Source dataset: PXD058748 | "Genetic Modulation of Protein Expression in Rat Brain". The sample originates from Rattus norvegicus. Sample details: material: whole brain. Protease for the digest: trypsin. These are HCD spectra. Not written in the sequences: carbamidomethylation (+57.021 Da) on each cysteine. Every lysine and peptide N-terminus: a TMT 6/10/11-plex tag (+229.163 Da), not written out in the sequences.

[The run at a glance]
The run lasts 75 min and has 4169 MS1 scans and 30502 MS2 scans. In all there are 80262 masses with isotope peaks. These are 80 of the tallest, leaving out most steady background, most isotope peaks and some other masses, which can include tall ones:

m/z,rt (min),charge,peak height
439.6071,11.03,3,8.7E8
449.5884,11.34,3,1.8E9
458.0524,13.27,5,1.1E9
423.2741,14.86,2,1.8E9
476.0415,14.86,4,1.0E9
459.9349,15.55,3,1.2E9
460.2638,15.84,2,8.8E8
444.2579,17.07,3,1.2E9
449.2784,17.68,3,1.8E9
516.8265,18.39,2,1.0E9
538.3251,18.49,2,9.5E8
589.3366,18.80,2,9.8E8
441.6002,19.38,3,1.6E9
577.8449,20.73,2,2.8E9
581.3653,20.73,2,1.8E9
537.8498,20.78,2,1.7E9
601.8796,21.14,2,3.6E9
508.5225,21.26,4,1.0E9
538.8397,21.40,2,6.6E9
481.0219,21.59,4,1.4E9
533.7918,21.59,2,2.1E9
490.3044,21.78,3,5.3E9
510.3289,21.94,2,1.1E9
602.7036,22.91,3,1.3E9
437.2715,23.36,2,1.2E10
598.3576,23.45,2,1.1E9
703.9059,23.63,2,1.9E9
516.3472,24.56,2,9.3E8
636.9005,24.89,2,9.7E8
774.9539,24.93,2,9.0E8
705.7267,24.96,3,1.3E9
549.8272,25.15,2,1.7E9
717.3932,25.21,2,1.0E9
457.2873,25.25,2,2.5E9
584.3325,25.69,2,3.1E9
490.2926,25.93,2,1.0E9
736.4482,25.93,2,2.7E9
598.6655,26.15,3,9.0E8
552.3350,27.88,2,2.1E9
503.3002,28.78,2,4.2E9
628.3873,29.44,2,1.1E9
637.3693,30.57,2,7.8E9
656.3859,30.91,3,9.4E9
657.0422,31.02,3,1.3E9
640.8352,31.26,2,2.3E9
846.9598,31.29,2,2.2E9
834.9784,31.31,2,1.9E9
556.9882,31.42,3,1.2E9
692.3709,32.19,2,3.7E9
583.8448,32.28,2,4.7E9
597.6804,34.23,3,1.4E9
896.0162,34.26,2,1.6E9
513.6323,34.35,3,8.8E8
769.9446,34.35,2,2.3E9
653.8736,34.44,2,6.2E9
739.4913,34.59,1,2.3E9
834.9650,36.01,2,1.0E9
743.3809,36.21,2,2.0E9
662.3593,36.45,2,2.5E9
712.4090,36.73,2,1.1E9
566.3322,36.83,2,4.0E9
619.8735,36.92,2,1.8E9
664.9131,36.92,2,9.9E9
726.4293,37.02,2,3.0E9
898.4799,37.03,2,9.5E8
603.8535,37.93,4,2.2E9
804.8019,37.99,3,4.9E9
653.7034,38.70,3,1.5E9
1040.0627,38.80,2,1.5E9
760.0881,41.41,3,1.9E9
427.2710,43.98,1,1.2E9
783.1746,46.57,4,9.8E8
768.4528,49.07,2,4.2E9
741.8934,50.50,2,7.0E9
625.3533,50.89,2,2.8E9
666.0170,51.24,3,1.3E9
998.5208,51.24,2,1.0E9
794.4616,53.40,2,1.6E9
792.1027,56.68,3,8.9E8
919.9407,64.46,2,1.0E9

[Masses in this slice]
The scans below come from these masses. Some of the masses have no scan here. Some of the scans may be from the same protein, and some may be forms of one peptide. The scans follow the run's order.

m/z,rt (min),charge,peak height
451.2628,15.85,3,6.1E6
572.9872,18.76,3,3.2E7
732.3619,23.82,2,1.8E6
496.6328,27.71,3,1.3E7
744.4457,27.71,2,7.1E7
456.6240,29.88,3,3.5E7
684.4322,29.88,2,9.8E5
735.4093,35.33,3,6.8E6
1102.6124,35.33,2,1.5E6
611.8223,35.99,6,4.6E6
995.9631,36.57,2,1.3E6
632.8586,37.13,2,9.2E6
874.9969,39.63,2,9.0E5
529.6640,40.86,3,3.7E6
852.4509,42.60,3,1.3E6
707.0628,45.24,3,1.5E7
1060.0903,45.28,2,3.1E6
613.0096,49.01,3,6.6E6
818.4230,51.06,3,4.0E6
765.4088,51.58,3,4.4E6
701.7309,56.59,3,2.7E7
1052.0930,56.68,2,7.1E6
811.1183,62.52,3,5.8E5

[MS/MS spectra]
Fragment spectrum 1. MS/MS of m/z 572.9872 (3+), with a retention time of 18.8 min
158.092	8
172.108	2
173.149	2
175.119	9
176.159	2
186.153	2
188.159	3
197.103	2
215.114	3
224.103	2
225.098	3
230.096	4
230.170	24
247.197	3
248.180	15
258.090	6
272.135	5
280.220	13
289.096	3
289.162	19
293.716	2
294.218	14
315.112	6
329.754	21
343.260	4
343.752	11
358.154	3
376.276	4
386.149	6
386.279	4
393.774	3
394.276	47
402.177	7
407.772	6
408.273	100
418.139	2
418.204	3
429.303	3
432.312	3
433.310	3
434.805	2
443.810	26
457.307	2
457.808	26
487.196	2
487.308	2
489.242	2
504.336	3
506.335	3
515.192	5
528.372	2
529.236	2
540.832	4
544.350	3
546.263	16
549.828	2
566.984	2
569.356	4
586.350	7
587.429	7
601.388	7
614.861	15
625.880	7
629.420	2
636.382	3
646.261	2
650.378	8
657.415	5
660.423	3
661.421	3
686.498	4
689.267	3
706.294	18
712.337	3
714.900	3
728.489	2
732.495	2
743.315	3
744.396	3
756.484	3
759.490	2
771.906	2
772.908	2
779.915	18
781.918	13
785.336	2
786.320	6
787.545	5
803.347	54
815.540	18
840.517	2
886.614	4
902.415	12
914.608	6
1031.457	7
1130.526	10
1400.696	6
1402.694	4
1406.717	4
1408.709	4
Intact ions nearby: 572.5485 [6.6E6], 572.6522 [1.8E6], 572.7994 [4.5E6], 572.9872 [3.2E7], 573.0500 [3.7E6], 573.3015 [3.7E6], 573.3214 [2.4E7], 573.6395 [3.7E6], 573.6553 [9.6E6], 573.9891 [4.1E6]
ID: KVEVPCGAEGGR (very high, 99%)
Protein: Coiled-coil domain containing 177 (Ccdc177, D4A8V2)
Peak labels: 158.092 = y1-NH3; 175.119 = y1; 215.114 = y2-NH3; 230.096 = PC-CO internal; 230.170 = whole tag; 258.090 = PC internal; 272.135 = y3-NH3; 289.096 = CGA internal; 289.162 = y3; 294.218 = b1²⁺; 315.112 = PCG internal; 343.752 = b2²⁺; 386.149 = PCGA internal; 402.177 = y8²⁺; 408.273 = b3²⁺; 418.139 = CGAE internal; 418.204 = y4; 457.808 = b4²⁺; 489.242 = y5; 506.335 = b5²⁺; 515.192 = PCGAE internal; 529.236 = y6-NH3; 546.263 = y6; 566.984 = prec-H2O³⁺; 586.350 = b6²⁺; 587.429 = b1; 614.861 = b7²⁺; 650.378 = b8²⁺; 686.498 = b2; 689.267 = y7-NH3; 706.294 = y7; 714.900 = b9²⁺; 785.336 = y8-H2O; 786.320 = y8-NH3; 787.545 = a3; 803.347 = y8; 815.540 = b3; 886.614 = a4; 902.415 = y9; 914.608 = b4; 1031.457 = y10; 1130.526 = y11

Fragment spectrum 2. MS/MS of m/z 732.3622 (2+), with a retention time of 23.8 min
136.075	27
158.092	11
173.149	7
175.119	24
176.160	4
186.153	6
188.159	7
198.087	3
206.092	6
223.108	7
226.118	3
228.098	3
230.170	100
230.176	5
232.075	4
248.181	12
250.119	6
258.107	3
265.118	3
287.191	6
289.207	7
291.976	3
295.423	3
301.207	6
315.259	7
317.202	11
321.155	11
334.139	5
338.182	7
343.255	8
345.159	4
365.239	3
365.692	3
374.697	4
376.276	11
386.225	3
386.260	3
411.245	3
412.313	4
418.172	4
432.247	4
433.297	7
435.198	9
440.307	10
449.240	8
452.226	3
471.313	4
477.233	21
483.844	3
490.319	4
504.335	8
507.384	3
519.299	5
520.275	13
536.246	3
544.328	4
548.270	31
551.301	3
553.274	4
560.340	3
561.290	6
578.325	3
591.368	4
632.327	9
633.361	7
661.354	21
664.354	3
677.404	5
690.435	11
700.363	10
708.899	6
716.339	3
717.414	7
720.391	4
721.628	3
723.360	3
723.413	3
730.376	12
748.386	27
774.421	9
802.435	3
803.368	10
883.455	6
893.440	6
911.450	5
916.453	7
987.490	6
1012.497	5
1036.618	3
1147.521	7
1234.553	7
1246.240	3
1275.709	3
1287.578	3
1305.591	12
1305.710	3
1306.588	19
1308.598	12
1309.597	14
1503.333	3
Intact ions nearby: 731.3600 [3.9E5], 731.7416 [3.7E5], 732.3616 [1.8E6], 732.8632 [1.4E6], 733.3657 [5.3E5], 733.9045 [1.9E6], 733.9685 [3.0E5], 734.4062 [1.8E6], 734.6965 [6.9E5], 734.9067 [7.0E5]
ID: SCAISYTNYR (very high, 99%)
Protein: Lanosterol synthase (Lss, P48450)
Peak labels: 136.075 = imm Y; 158.092 = y1-NH3; 175.119 = y1; 230.170 = whole tag; 289.207 = a1; 317.202 = b1; 321.155 = y2-NH3; 338.182 = y2; 345.159 = CAI internal; 435.198 = y3-NH3; 449.240 = a2; 452.226 = y3; 477.233 = b2; 520.275 = a3; 536.246 = y4-NH3; 548.270 = b3; 553.274 = y4; 633.361 = a4; 661.354 = b4; 716.339 = y5; 720.391 = a5; 723.360 = prec-H2O²⁺; 730.376 = b5-H2O; 748.386 = b5; 803.368 = y6; 883.455 = a6; 893.440 = b6-H2O; 911.450 = b6; 916.453 = y7; 987.490 = y8; 1012.497 = b7; 1147.521 = y9

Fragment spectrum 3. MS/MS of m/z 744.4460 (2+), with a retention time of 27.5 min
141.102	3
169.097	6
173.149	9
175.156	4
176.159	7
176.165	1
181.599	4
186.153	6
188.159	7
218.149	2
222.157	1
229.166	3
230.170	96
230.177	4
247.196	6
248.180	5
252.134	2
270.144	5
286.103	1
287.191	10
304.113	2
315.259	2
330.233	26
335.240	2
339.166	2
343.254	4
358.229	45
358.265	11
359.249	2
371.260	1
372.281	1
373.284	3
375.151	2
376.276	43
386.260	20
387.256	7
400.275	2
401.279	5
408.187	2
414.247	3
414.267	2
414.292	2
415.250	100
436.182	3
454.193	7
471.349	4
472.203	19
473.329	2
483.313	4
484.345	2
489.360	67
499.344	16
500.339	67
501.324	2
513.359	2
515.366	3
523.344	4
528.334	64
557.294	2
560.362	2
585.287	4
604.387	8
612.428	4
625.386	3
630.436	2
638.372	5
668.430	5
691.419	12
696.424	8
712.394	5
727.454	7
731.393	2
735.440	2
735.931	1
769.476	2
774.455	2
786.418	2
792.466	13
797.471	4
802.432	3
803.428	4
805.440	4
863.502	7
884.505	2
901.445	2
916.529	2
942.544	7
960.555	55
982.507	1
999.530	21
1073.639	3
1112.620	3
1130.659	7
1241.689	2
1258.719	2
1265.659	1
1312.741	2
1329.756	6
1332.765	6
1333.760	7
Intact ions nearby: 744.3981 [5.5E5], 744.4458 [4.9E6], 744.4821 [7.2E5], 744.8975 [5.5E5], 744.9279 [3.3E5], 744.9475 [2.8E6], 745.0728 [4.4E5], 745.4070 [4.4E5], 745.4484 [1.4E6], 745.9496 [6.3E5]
ID: QGLPATSDIK (very high, 99%)
Protein: Phospholipid-transporting ATPase (Atp8a1, A6JDA0)
Peak labels: 141.102 = PA-CO internal; 169.097 = PA internal; 230.170 = whole tag; 252.134 = PAT-H2O internal; 270.144 = PAT internal; 286.103 = TSD-H2O internal; 304.113 = TSD internal; 330.233 = a1; 358.229 = b1; 358.265 = y1-H2O; 359.249 = y1-NH3; 375.151 = ATSD internal; 376.276 = y1; 387.256 = a2; 415.250 = b2; 471.349 = y2-H2O; 472.203 = PATSD internal; 489.360 = y2; 500.339 = a3; 528.334 = b3; 585.287 = PATSDI internal; 604.387 = y3; 625.386 = b4; 668.430 = a5; 691.419 = y4; 696.424 = b5; 735.440 = prec-H2O²⁺; 735.931 = prec-NH3²⁺; 769.476 = a6; 774.455 = y5-H2O; 792.466 = y5; 797.471 = b6; 863.502 = y6; 884.505 = b7; 942.544 = y7-H2O; 960.555 = y7; 982.507 = b8-NH3; 999.530 = b8; 1073.639 = y8; 1112.620 = b9; 1130.659 = y9

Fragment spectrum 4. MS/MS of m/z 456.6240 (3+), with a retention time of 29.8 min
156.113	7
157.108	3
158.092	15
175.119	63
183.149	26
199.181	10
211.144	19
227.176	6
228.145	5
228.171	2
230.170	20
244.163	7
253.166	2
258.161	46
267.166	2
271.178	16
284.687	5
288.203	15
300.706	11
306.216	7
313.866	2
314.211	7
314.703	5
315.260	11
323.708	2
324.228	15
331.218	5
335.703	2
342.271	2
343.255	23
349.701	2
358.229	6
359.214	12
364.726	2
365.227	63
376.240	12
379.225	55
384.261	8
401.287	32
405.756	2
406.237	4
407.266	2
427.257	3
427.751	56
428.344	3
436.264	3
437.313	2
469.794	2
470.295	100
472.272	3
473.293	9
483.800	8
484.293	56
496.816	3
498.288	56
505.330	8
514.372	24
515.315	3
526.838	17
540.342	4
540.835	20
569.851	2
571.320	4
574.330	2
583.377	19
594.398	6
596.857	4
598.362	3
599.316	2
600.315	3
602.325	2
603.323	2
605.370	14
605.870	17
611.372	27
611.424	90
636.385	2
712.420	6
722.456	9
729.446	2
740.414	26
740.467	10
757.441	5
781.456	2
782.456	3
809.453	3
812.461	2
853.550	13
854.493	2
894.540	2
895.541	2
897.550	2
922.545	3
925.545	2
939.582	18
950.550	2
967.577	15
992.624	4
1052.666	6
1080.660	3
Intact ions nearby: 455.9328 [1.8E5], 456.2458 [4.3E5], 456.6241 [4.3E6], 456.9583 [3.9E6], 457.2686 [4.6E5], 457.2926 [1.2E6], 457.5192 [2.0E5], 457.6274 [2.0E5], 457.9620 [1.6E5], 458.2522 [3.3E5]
ID: ERLEPIILR (very high, 99%)
Protein: Neuronal cell adhesion molecule (Nrcam, P97686)
Peak labels: 157.108 = y1-H2O; 158.092 = y1-NH3; 175.119 = y1; 183.149 = PI-CO internal; 199.181 = II-CO internal; 211.144 = PI internal; 227.176 = II internal; 230.170 = whole tag; 258.161 = b2²⁺; 271.178 = y2-NH3; 288.203 = y2; 306.216 = y5²⁺; 314.703 = b3²⁺; 324.228 = PII internal; 331.218 = a1; 359.214 = b1; 379.225 = b4²⁺; 384.261 = y3-NH3; 401.287 = y3; 427.751 = b5²⁺; 437.313 = PIIL internal; 484.293 = b6²⁺; 496.816 = y8-NH3²⁺; 498.288 = b2-NH3; 505.330 = y8²⁺; 514.372 = y4; 515.315 = b2; 540.835 = b7²⁺; 594.398 = y5-NH3; 611.372 = b3-NH3; 611.424 = y5; 722.456 = y6-H2O; 729.446 = a4; 740.414 = b4-NH3; 740.467 = y6; 757.441 = b4; 853.550 = y7; 854.493 = b5; 939.582 = a6; 950.550 = b6-NH3; 967.577 = b6; 992.624 = y8-NH3; 1052.666 = a7; 1080.660 = b7

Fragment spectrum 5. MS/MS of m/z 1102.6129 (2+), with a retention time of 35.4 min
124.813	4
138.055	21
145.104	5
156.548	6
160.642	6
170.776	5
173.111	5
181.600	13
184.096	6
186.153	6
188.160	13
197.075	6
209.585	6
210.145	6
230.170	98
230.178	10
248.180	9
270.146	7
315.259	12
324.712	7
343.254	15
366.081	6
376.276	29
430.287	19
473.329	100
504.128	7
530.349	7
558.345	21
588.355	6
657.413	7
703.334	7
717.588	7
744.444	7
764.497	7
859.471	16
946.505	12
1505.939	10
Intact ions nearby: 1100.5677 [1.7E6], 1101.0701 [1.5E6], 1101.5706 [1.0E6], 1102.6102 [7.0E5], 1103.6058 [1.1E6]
ID: LSQVSDSVSGQTVVDPK (very high, 99%)
Protein: Pre-mRNA-processing factor 6 (Prpf6, A1A5S1)
Peak labels: 230.170 = whole tag; 315.259 = a1; 343.254 = b1; 376.276 = y1; 430.287 = b2; 473.329 = y2; 530.349 = a3; 558.345 = b3; 588.355 = y3; 657.413 = b4; 744.444 = b5; 859.471 = b6; 946.505 = b7

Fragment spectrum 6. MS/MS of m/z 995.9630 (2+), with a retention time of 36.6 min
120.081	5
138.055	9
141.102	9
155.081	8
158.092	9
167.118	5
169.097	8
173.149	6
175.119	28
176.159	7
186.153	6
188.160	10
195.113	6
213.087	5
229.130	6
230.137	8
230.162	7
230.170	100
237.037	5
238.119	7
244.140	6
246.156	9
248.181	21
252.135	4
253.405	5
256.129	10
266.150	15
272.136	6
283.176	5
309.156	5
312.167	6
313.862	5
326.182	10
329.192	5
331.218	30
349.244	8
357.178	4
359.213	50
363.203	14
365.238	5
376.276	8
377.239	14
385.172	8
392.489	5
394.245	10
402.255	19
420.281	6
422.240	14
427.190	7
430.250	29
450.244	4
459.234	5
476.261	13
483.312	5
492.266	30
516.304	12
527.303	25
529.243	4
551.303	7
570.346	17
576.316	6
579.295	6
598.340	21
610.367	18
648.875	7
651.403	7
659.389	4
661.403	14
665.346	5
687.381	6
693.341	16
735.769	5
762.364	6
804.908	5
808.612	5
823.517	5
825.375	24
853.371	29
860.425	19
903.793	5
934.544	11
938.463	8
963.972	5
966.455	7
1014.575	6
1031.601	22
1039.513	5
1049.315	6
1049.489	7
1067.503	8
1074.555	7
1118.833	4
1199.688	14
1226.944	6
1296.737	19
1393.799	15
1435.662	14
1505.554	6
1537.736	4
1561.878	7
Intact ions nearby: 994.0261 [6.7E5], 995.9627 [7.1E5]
ID: FDSNCITPGTEFM(ox)AR (very high, 99%)
Protein: 5'-3' exoribonuclease 1 (Xrn1, D4ABN8)
Peak labels: 120.081 = imm F; 158.092 = y1-NH3; 175.119 = y1; 229.130 = y2-NH3; 230.170 = whole tag; 246.156 = y2; 329.192 = y3-CH4SO; 349.244 = a1; 377.239 = b1; 476.261 = y4-CH4SO; 492.266 = b2; 551.303 = a3; 579.295 = b3; 665.346 = a4; 693.341 = b4; 825.375 = a5; 853.371 = b5; 860.425 = y8-CH4SO; 938.463 = a6; 966.455 = b6; 1039.513 = a7; 1049.489 = b7-H2O; 1067.503 = b7; 1074.555 = y10-CH4SO; 1435.662 = y13-CH4SO

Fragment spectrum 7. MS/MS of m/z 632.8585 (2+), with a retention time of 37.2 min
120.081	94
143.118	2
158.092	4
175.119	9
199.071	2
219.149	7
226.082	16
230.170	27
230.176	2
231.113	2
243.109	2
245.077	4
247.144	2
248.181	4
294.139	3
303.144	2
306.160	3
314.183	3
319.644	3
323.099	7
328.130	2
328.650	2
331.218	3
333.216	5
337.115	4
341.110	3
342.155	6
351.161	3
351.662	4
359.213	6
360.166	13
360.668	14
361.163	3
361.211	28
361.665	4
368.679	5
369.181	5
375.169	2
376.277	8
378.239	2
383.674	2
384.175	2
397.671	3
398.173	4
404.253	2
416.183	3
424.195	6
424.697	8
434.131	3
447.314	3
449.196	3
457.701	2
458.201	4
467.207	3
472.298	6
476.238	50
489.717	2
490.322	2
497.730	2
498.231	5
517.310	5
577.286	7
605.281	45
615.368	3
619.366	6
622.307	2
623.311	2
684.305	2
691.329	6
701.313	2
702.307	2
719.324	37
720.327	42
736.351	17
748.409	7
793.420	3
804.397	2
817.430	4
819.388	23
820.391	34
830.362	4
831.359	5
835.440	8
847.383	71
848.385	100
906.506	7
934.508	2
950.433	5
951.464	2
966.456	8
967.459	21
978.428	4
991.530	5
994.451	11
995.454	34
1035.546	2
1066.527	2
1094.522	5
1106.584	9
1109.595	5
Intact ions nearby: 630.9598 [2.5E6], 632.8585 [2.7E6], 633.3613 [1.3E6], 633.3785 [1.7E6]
ID: ELFESVGVR (very high, 99%)
Protein: Sacsin (Sacs, D4A1D3)
Peak labels: 120.081 = imm F; 158.092 = y1-NH3; 175.119 = y1; 230.170 = whole tag; 314.183 = y3-NH3; 331.218 = a1; 359.213 = b1; 472.298 = b2; 517.310 = y5; 619.366 = b3; 748.409 = b4; 793.420 = y7; 817.430 = b5-H2O; 835.440 = b5; 906.506 = y8; 934.508 = b6; 991.530 = b7

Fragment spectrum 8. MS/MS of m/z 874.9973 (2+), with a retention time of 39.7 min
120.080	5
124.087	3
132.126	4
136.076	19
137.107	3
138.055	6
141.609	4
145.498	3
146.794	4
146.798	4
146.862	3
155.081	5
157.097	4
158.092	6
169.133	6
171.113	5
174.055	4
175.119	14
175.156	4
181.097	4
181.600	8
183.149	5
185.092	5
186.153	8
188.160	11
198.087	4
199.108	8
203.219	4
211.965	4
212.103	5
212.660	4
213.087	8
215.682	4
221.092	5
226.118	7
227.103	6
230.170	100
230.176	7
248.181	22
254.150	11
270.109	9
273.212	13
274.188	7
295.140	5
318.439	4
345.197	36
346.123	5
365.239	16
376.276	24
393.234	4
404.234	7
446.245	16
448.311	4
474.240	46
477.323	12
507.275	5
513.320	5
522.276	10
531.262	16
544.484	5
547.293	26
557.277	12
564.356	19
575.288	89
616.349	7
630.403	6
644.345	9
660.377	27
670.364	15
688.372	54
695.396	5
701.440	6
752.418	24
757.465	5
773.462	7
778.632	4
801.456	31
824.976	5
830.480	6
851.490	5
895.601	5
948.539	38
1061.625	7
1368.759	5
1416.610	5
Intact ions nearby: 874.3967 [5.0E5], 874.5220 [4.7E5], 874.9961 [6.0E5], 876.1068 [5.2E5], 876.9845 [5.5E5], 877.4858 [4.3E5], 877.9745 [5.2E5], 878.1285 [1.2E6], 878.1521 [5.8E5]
ID: DETILPVGMSTK (very high, 99%)
Protein: RCG20886 (Acot3, A6JDS8)
Peak labels: 157.097 = VG internal; 230.170 = whole tag; 254.150 = PVG internal; 345.197 = b1; 376.276 = y1; 446.245 = a2; 474.240 = b2; 477.323 = y2; 547.293 = a3; 557.277 = b3-H2O; 564.356 = y3; 575.288 = b3; 660.377 = a4; 670.364 = b4-H2O; 688.372 = b4; 695.396 = y4; 752.418 = y5; 773.462 = a5; 801.456 = b5; 851.490 = y6; 948.539 = y7; 1061.625 = y8

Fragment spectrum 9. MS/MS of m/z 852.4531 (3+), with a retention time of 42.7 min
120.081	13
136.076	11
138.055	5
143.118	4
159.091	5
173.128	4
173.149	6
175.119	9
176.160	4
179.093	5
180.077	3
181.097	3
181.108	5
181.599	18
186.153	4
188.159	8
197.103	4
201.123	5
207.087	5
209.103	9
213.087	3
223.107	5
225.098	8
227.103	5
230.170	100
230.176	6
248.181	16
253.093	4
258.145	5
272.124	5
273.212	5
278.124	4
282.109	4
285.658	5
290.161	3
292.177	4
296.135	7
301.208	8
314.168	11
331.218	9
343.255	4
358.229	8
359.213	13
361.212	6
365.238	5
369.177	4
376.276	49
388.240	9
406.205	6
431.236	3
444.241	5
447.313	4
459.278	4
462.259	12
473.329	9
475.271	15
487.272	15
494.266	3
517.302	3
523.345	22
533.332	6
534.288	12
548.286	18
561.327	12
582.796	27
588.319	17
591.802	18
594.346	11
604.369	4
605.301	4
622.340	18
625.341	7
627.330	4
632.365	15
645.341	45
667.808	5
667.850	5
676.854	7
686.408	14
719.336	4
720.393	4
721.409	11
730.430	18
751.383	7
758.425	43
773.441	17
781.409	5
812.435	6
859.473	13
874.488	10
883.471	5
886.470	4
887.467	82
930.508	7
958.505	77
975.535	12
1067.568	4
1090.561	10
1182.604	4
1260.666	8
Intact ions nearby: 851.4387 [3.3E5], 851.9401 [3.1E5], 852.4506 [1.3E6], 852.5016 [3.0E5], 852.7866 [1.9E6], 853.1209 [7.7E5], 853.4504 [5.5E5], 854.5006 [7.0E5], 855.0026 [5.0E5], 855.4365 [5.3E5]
ID: EQTGLEAHSLGLDTTSYFK (very high, 99%)
Protein: Lanosterol synthase (Lss, P48450)
Peak labels: 120.081 = imm F; 136.076 = imm Y; 173.128 = SL-CO internal; 181.108 = AH-CO internal; 197.103 = HS-CO internal; 201.123 = SL internal; 207.087 = HS-H2O internal; 209.103 = AH internal; 225.098 = HS internal; 230.170 = whole tag; 258.145 = SLG internal; 278.124 = AHS-H2O internal; 296.135 = AHS internal; 314.168 = LEA internal; 331.218 = a1; 359.213 = b1; 376.276 = y1; 459.278 = a2; 487.272 = b2; 523.345 = y2; 548.286 = b8²⁺; 582.796 = b9-H2O²⁺; 588.319 = b3; 591.802 = b9²⁺; 627.330 = b4-H2O; 645.341 = b4; 667.850 = b11-H2O²⁺; 676.854 = b11²⁺; 686.408 = y3; 730.430 = a5; 758.425 = b5; 773.441 = y4; 859.473 = a6; 874.488 = y5; 887.467 = b6; 930.508 = a7; 958.505 = b7; 975.535 = y6; 1090.561 = y7; 1182.604 = b9; 1260.666 = y9

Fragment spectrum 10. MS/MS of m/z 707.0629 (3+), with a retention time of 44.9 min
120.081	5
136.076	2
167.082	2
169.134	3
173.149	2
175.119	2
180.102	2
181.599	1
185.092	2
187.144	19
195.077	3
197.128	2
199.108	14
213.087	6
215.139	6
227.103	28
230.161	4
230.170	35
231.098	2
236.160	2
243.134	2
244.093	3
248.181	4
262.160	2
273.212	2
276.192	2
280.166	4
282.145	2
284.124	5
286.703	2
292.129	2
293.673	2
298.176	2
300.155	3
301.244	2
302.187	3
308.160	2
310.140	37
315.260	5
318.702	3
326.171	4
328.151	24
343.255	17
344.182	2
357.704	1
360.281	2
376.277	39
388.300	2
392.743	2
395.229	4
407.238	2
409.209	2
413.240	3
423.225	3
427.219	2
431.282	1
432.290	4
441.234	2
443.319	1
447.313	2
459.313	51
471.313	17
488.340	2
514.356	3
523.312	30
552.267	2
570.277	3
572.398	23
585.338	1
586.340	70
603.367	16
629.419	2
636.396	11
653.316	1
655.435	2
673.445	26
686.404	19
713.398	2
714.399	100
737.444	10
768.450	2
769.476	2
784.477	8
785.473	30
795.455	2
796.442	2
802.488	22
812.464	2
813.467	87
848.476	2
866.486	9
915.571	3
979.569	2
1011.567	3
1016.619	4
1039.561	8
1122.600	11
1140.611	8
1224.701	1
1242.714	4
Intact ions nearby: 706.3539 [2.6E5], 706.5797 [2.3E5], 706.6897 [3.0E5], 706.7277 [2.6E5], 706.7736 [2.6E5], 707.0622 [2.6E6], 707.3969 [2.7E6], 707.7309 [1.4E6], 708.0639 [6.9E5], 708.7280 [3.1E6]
ID: LQDQVPETIETLM(ox)K (very high, 99%)
Protein: Phospholipid-transporting ATPase (Atp8a1, A6JDA0)
Peak labels: 169.134 = VP-CO internal; 187.144 = TI-CO internal; 197.128 = VP internal; 199.108 = PE-CO internal; 213.087 = ET-H2O internal; 215.139 = TI internal; 227.103 = PE internal; 230.161 = y2-CH4SO²⁺; 230.170 = whole tag; 231.098 = ET internal; 243.134 = IE internal; 244.093 = QD internal; 262.160 = y2²⁺; 286.703 = y3-CH4SO²⁺; 308.160 = VPE-H2O internal; 310.140 = PET-H2O internal; 315.260 = a1; 318.702 = y3²⁺; 326.171 = VPE internal; 328.151 = PET internal; 343.255 = b1; 344.182 = ETI internal; 376.277 = y1; 427.219 = VPET internal; 441.234 = PETI internal; 443.319 = a2; 459.313 = y2-CH4SO; 471.313 = b2; 523.312 = y2; 570.277 = PETIE internal; 572.398 = y3-CH4SO; 586.340 = b3; 636.396 = y3; 673.445 = y4-CH4SO; 686.404 = a4; 714.399 = b4; 737.444 = y4; 785.473 = a5; 795.455 = b5-H2O; 796.442 = b5-NH3; 802.488 = y5-CH4SO; 813.467 = b5; 848.476 = y5-H2O; 866.486 = y5; 915.571 = y6-CH4SO; 979.569 = y6; 1011.567 = a7; 1016.619 = y7-CH4SO; 1039.561 = b7; 1122.600 = b8-H2O; 1140.611 = b8; 1242.714 = y9-CH4SO

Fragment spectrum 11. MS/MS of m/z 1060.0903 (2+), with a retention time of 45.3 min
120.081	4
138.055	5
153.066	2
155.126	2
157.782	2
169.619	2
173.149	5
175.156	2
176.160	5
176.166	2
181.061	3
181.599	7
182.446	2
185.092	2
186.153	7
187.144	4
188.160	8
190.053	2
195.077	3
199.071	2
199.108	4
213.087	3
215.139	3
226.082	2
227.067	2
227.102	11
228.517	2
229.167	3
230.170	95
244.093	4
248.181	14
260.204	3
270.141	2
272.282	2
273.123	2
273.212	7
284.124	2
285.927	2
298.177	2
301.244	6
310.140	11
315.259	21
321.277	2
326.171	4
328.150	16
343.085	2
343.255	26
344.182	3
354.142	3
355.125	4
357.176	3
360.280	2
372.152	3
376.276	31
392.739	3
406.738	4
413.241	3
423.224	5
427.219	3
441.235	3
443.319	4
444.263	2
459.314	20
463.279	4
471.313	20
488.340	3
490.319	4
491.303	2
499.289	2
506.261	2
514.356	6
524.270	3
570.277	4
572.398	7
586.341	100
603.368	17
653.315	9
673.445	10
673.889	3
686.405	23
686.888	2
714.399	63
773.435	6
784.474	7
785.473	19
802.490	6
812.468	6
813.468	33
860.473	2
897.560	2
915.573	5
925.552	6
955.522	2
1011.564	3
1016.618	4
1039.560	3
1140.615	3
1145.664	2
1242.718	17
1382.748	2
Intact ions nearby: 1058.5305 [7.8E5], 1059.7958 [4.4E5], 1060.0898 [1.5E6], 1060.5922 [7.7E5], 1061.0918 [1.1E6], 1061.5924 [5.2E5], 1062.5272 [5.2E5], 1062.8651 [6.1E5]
The same neutral mass as scan 10, at another charge and at about the same time. Recurring here: scan 10's b1, b2, b3, b4, b5, b7, b8 and y1.
ID: LQDQVPETIETLM(ox)K (very high, 99%)
Protein: Phospholipid-transporting ATPase (Atp8a1, A6JDA0)
Peak labels: 230.170 = whole tag; 310.140 = PET-H2O internal; 315.259 = a1; 326.171 = VPE internal; 328.150 = PET internal; 343.255 = b1; 344.182 = ETI internal; 372.152 = QDQ internal; 376.276 = y1; 427.219 = VPET internal; 441.235 = PETI internal; 443.319 = a2; 459.314 = y2-CH4SO; 471.313 = b2; 570.277 = PETIE internal; 572.398 = y3-CH4SO; 586.341 = b3; 673.445 = y4-CH4SO; 686.405 = a4; 714.399 = b4; 785.473 = a5; 802.490 = y5-CH4SO; 813.468 = b5; 915.573 = y6-CH4SO; 1011.564 = a7; 1016.618 = y7-CH4SO; 1039.560 = b7; 1140.615 = b8; 1145.664 = y8-CH4SO; 1242.718 = y9-CH4SO; 1382.748 = b10

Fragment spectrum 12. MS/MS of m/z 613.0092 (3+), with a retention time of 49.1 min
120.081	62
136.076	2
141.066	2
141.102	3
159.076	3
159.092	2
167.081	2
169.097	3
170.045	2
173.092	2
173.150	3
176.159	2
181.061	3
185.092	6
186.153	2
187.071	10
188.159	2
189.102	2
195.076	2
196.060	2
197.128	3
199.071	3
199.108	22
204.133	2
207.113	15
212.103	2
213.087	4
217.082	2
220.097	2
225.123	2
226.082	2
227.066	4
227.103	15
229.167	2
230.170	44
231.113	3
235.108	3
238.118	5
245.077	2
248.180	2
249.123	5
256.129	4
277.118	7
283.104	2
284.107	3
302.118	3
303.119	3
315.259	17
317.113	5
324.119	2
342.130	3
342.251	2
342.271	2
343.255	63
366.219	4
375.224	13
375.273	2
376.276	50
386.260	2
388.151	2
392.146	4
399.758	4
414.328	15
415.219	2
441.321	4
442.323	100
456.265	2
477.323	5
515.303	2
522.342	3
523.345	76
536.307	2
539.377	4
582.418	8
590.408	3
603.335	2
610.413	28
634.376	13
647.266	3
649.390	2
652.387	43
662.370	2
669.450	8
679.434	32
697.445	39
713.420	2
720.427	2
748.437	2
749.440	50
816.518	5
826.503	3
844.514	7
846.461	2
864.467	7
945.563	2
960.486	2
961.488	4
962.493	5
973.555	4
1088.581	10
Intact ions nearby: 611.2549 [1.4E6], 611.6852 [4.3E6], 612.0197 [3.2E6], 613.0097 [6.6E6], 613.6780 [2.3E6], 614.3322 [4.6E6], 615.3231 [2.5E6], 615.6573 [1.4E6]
ID: LVPASFEDPEFK (very high, 99%)
Protein: Arginyl-tRNA--protein transferase 1 (Ate1, A0A8I6AL43)
Peak labels: 120.081 = imm F; 141.066 = AS-H2O internal; 141.102 = PA-CO internal; 159.076 = AS internal; 169.097 = PA internal; 185.092 = DP-CO internal; 197.128 = VP internal; 199.108 = PE-CO internal; 207.113 = SF-CO internal; 213.087 = DP internal; 217.082 = ED-CO internal; 227.066 = ED-H2O internal; 227.103 = PE internal; 230.170 = whole tag; 235.108 = SF internal; 238.118 = PAS-H2O internal; 245.077 = ED internal; 249.123 = FE-CO internal; 256.129 = PAS internal; 277.118 = FE internal; 315.259 = a1; 324.119 = EDP-H2O internal; 342.130 = EDP internal; 343.255 = b1; 366.219 = y4-H2O²⁺; 375.224 = y4²⁺; 376.276 = y1; 392.146 = FED internal; 414.328 = a2; 442.323 = b2; 523.345 = y2; 539.377 = b3; 582.418 = a4; 610.413 = b4; 634.376 = y3-H2O; 647.266 = PASFED internal; 652.387 = y3; 669.450 = a5; 679.434 = b5-H2O; 697.445 = b5; 749.440 = y4; 816.518 = a6; 826.503 = b6-H2O; 844.514 = b6; 846.461 = y5-H2O; 864.467 = y5; 945.563 = a7; 973.555 = b7; 1088.581 = b8

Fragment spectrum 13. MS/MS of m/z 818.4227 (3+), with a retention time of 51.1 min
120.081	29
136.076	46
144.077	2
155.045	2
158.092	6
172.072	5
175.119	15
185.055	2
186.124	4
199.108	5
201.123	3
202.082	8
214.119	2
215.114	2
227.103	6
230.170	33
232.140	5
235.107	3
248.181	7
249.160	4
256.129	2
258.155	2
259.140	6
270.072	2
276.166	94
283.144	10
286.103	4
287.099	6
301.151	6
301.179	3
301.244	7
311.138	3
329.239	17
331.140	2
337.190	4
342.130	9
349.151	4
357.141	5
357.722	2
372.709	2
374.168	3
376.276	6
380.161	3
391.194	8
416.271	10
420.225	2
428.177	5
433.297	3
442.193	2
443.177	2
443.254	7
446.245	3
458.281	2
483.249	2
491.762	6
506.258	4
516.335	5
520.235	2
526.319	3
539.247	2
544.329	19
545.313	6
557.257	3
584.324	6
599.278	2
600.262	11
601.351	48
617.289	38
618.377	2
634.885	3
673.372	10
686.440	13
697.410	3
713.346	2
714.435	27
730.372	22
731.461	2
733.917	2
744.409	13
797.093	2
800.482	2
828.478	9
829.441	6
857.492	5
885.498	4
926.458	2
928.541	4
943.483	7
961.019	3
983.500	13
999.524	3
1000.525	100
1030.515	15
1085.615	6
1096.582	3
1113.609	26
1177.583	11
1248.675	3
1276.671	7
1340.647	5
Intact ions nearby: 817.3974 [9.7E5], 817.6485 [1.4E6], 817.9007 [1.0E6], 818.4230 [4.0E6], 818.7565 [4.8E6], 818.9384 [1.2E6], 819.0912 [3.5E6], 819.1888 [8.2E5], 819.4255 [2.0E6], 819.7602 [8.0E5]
ID: VSQGLNGDLYFSNVLPEDTR (very high, 99%)
Protein: Neuronal cell adhesion molecule (Nrcam, P97686)
Peak labels: 120.081 = imm F; 136.076 = imm Y; 144.077 = NG-CO internal; 158.092 = y1-NH3; 172.072 = NG internal; 175.119 = y1; 186.124 = NV-CO internal; 199.108 = PE-CO internal; 202.082 = SN internal; 214.119 = NV internal; 227.103 = PE internal; 230.170 = whole tag; 235.107 = FS internal; 258.155 = y2-H2O; 259.140 = y2-NH3; 276.166 = y2; 283.144 = YF-CO internal; 287.099 = NGD internal; 301.151 = SNV internal; 301.244 = a1; 311.138 = YF internal; 329.239 = b1; 331.140 = FSN-H2O internal; 342.130 = PED internal; 349.151 = FSN internal; 374.168 = y3-NH3; 391.194 = y3; 416.271 = b2; 443.177 = PEDT internal; 516.335 = a3; 520.235 = y4; 526.319 = b3-H2O; 539.247 = DLYF internal; 544.329 = b3; 584.324 = b4-NH3; 599.278 = y5-H2O; 600.262 = y5-NH3; 601.351 = b4; 617.289 = y5; 686.440 = a5; 697.410 = b5-NH3; 713.346 = y6-NH3; 714.435 = b5; 730.372 = y6; 800.482 = a6; 828.478 = b6; 829.441 = y7; 885.498 = b7; 926.458 = y8-NH3; 943.483 = y8; 983.500 = b8-NH3; 1000.525 = b8; 1030.515 = y9; 1085.615 = a9; 1096.582 = b9-NH3; 1113.609 = b9; 1177.583 = y10; 1248.675 = a10; 1276.671 = b10; 1340.647 = y11

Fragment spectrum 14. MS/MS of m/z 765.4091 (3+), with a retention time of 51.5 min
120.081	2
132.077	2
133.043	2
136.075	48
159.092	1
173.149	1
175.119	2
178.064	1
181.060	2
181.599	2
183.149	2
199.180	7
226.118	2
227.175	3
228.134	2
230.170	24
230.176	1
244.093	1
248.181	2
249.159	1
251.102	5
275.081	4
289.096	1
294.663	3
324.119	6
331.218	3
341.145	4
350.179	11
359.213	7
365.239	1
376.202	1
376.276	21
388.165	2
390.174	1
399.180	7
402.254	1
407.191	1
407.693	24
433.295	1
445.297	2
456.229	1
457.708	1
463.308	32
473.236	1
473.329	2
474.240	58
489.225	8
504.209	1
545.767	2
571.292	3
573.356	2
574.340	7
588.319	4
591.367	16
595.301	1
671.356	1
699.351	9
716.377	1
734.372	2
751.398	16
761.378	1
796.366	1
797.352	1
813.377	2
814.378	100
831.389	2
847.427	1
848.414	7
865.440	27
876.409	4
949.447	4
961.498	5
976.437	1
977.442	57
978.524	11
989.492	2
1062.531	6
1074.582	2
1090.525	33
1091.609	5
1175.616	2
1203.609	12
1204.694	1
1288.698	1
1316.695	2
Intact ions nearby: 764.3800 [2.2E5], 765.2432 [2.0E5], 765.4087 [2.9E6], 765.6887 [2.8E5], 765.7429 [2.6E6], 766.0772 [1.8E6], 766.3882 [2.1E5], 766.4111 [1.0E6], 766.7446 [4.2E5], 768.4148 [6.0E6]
ID: EDPQDYLLLINCQSK (very high, 99%)
Protein: GRB2-associated binding protein 1 (Gab1, A0ABK0M2Z7)
Peak labels: 133.043 = imm C(cam); 136.075 = imm Y; 199.180 = LL-CO internal; 226.118 = PQ internal; 227.175 = LL internal; 228.134 = IN internal; 230.170 = whole tag; 244.093 = QD internal; 275.081 = NC internal; 289.096 = CQ internal; 331.218 = a1; 341.145 = DPQ internal; 359.213 = b1; 376.202 = y4²⁺; 376.276 = y1; 388.165 = INC internal; 445.297 = y2-H2O; 456.229 = b2-H2O; 463.308 = y2; 474.240 = b2; 504.209 = PQDY internal; 571.292 = b3; 573.356 = y3-H2O; 574.340 = y3-NH3; 591.367 = y3; 671.356 = a4; 699.351 = b4; 734.372 = y4-NH3; 751.398 = y4; 796.366 = b5-H2O; 797.352 = b5-NH3; 814.378 = b5; 847.427 = y5-H2O; 848.414 = y5-NH3; 865.440 = y5; 949.447 = a6; 961.498 = y6-NH3; 977.442 = b6; 978.524 = y6; 1062.531 = a7; 1074.582 = y7-NH3; 1090.525 = b7; 1091.609 = y7; 1175.616 = a8; 1203.609 = b8; 1204.694 = y8; 1288.698 = a9; 1316.695 = b9

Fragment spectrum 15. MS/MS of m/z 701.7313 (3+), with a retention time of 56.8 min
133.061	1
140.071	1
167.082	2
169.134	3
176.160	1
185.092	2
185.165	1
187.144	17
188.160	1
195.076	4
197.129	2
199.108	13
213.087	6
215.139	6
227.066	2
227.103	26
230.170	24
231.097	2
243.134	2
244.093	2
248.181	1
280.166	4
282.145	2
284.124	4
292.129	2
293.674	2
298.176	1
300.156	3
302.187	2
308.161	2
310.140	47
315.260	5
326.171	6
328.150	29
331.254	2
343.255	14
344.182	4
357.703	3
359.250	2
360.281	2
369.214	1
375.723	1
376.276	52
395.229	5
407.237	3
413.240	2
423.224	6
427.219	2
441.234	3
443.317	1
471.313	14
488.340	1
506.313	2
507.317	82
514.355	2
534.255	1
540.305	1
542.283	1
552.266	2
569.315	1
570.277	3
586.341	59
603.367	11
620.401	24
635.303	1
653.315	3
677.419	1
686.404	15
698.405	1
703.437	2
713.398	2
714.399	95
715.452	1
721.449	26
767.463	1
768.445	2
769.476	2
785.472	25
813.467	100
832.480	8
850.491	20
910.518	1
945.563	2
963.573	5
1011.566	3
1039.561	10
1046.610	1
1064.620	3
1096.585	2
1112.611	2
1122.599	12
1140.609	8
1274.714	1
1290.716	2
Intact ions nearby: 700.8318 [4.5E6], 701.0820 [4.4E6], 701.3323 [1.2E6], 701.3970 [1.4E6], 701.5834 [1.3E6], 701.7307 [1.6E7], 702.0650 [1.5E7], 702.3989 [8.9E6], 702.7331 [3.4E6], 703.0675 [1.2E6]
Compared with scan 11, this peptide measures about 15.99 Da lighter. Shared peaks include that scan's b1, b2, b3, b4, b5, b7, b8 and y1.
ID: LQDQVPETIETLMK (very high, 99%)
Protein: Phospholipid-transporting ATPase (Atp8a1, A6JDA0)
Peak labels: 169.134 = VP-CO internal; 187.144 = TI-CO internal; 197.129 = VP internal; 199.108 = PE-CO internal; 213.087 = ET-H2O internal; 215.139 = TI internal; 227.103 = PE internal; 230.170 = whole tag; 231.097 = ET internal; 243.134 = IE internal; 244.093 = QD internal; 302.187 = y3-NH3²⁺; 308.161 = VPE-H2O internal; 310.140 = PET-H2O internal; 315.260 = a1; 326.171 = VPE internal; 328.150 = PET internal; 343.255 = b1; 344.182 = ETI internal; 359.250 = y1-NH3; 376.276 = y1; 427.219 = VPET internal; 441.234 = PETI internal; 443.317 = a2; 471.313 = b2; 507.317 = y2; 569.315 = b3-NH3; 570.277 = PETIE internal; 586.341 = b3; 620.401 = y3; 686.404 = a4; 703.437 = y4-H2O; 714.399 = b4; 721.449 = y4; 785.472 = a5; 813.467 = b5; 832.480 = y5-H2O; 850.491 = y5; 910.518 = b6; 945.563 = y6-H2O; 963.573 = y6; 1011.566 = a7; 1039.561 = b7; 1046.610 = y7-H2O; 1064.620 = y7; 1112.611 = a8; 1122.599 = b8-H2O; 1140.609 = b8; 1290.716 = y9

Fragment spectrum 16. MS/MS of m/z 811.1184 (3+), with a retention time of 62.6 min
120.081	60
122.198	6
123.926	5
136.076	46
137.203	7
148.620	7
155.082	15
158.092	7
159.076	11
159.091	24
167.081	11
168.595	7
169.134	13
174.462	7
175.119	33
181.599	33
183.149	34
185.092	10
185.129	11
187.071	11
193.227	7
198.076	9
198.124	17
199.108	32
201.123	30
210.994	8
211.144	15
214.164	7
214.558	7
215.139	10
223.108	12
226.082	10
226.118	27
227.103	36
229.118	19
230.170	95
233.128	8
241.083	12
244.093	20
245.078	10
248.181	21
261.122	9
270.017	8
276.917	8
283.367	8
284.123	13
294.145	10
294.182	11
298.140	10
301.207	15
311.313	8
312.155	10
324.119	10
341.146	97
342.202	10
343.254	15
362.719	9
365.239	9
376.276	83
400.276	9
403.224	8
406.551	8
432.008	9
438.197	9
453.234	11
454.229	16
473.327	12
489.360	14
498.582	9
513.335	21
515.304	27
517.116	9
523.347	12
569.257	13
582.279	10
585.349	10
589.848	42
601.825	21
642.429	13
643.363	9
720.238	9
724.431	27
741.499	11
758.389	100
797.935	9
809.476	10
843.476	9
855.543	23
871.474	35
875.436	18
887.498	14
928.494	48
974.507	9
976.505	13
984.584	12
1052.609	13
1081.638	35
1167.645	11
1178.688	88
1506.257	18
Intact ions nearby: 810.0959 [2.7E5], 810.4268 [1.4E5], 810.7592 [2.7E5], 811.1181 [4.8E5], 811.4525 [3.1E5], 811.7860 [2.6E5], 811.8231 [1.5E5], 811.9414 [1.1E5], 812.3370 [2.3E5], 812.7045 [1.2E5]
ID: AVDQDLGPEVPPENVLGALLR (very high, 99%)
Protein: ProSAAS (Pcsk1n, Q9QXU9)
Peak labels: 158.092 = y1-NH3; 175.119 = y1; 230.170 = whole tag; 284.123 = GPE internal; 294.182 = VPP internal; 301.207 = b1; 341.146 = PEN internal; 400.276 = b2; 438.197 = PPEN internal; 515.304 = b3; 589.848 = y11²⁺; 642.429 = y6; 643.363 = b4; 741.499 = y7; 758.389 = b5; 843.476 = a6; 855.543 = y8; 871.474 = b6; 928.494 = b7; 984.584 = y9; 1081.638 = y10; 1178.688 = y11

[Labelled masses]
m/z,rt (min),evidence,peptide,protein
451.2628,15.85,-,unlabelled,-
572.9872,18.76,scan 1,KVEVPCGAEGGR,Ccdc177
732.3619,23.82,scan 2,SCAISYTNYR,Lss
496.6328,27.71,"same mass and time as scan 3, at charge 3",QGLPATSDIK,Atp8a1
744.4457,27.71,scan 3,QGLPATSDIK,Atp8a1
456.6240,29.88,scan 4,ERLEPIILR,Nrcam
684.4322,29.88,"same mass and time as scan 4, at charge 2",ERLEPIILR,Nrcam
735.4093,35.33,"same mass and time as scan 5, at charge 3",LSQVSDSVSGQTVVDPK,Prpf6
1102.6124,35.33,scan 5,LSQVSDSVSGQTVVDPK,Prpf6
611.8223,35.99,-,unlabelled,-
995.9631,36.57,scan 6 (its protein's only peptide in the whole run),FDSNCITPGTEFM(ox)AR,Xrn1 (rests on one peptide)
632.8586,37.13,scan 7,ELFESVGVR,Sacs
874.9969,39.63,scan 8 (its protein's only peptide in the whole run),DETILPVGMSTK,Acot3 (rests on one peptide)
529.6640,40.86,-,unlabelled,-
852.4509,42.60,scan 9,EQTGLEAHSLGLDTTSYFK,Lss
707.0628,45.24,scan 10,LQDQVPETIETLM(ox)K,Atp8a1
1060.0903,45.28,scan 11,LQDQVPETIETLM(ox)K,Atp8a1
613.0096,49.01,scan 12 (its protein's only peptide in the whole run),LVPASFEDPEFK,Ate1 (rests on one peptide)
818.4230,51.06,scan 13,VSQGLNGDLYFSNVLPEDTR,Nrcam
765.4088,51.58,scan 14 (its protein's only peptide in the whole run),EDPQDYLLLINCQSK,Gab1 (rests on one peptide)
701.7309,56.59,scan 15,LQDQVPETIETLMK,Atp8a1
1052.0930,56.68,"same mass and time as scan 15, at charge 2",LQDQVPETIETLMK,Atp8a1
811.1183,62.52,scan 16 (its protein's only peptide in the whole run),AVDQDLGPEVPPENVLGALLR,Pcsk1n (rests on one peptide)

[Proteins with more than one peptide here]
- Scans 2 and 9: 2 peptides of Lanosterol synthase (Lss, P48450). These scans cover residues 48-66 and 700-709 of its 733 residues.
- Scans 3, 10, 11 and 15: 2 peptides of Phospholipid-transporting ATPase (Atp8a1, A6JDA0). These scans cover residues 198-207 and 648-661 of its 1088 residues.
- Scans 4 and 13: 2 peptides of Neuronal cell adhesion molecule (Nrcam, P97686). These scans cover residues 150-158 and 194-213 of its 1214 residues.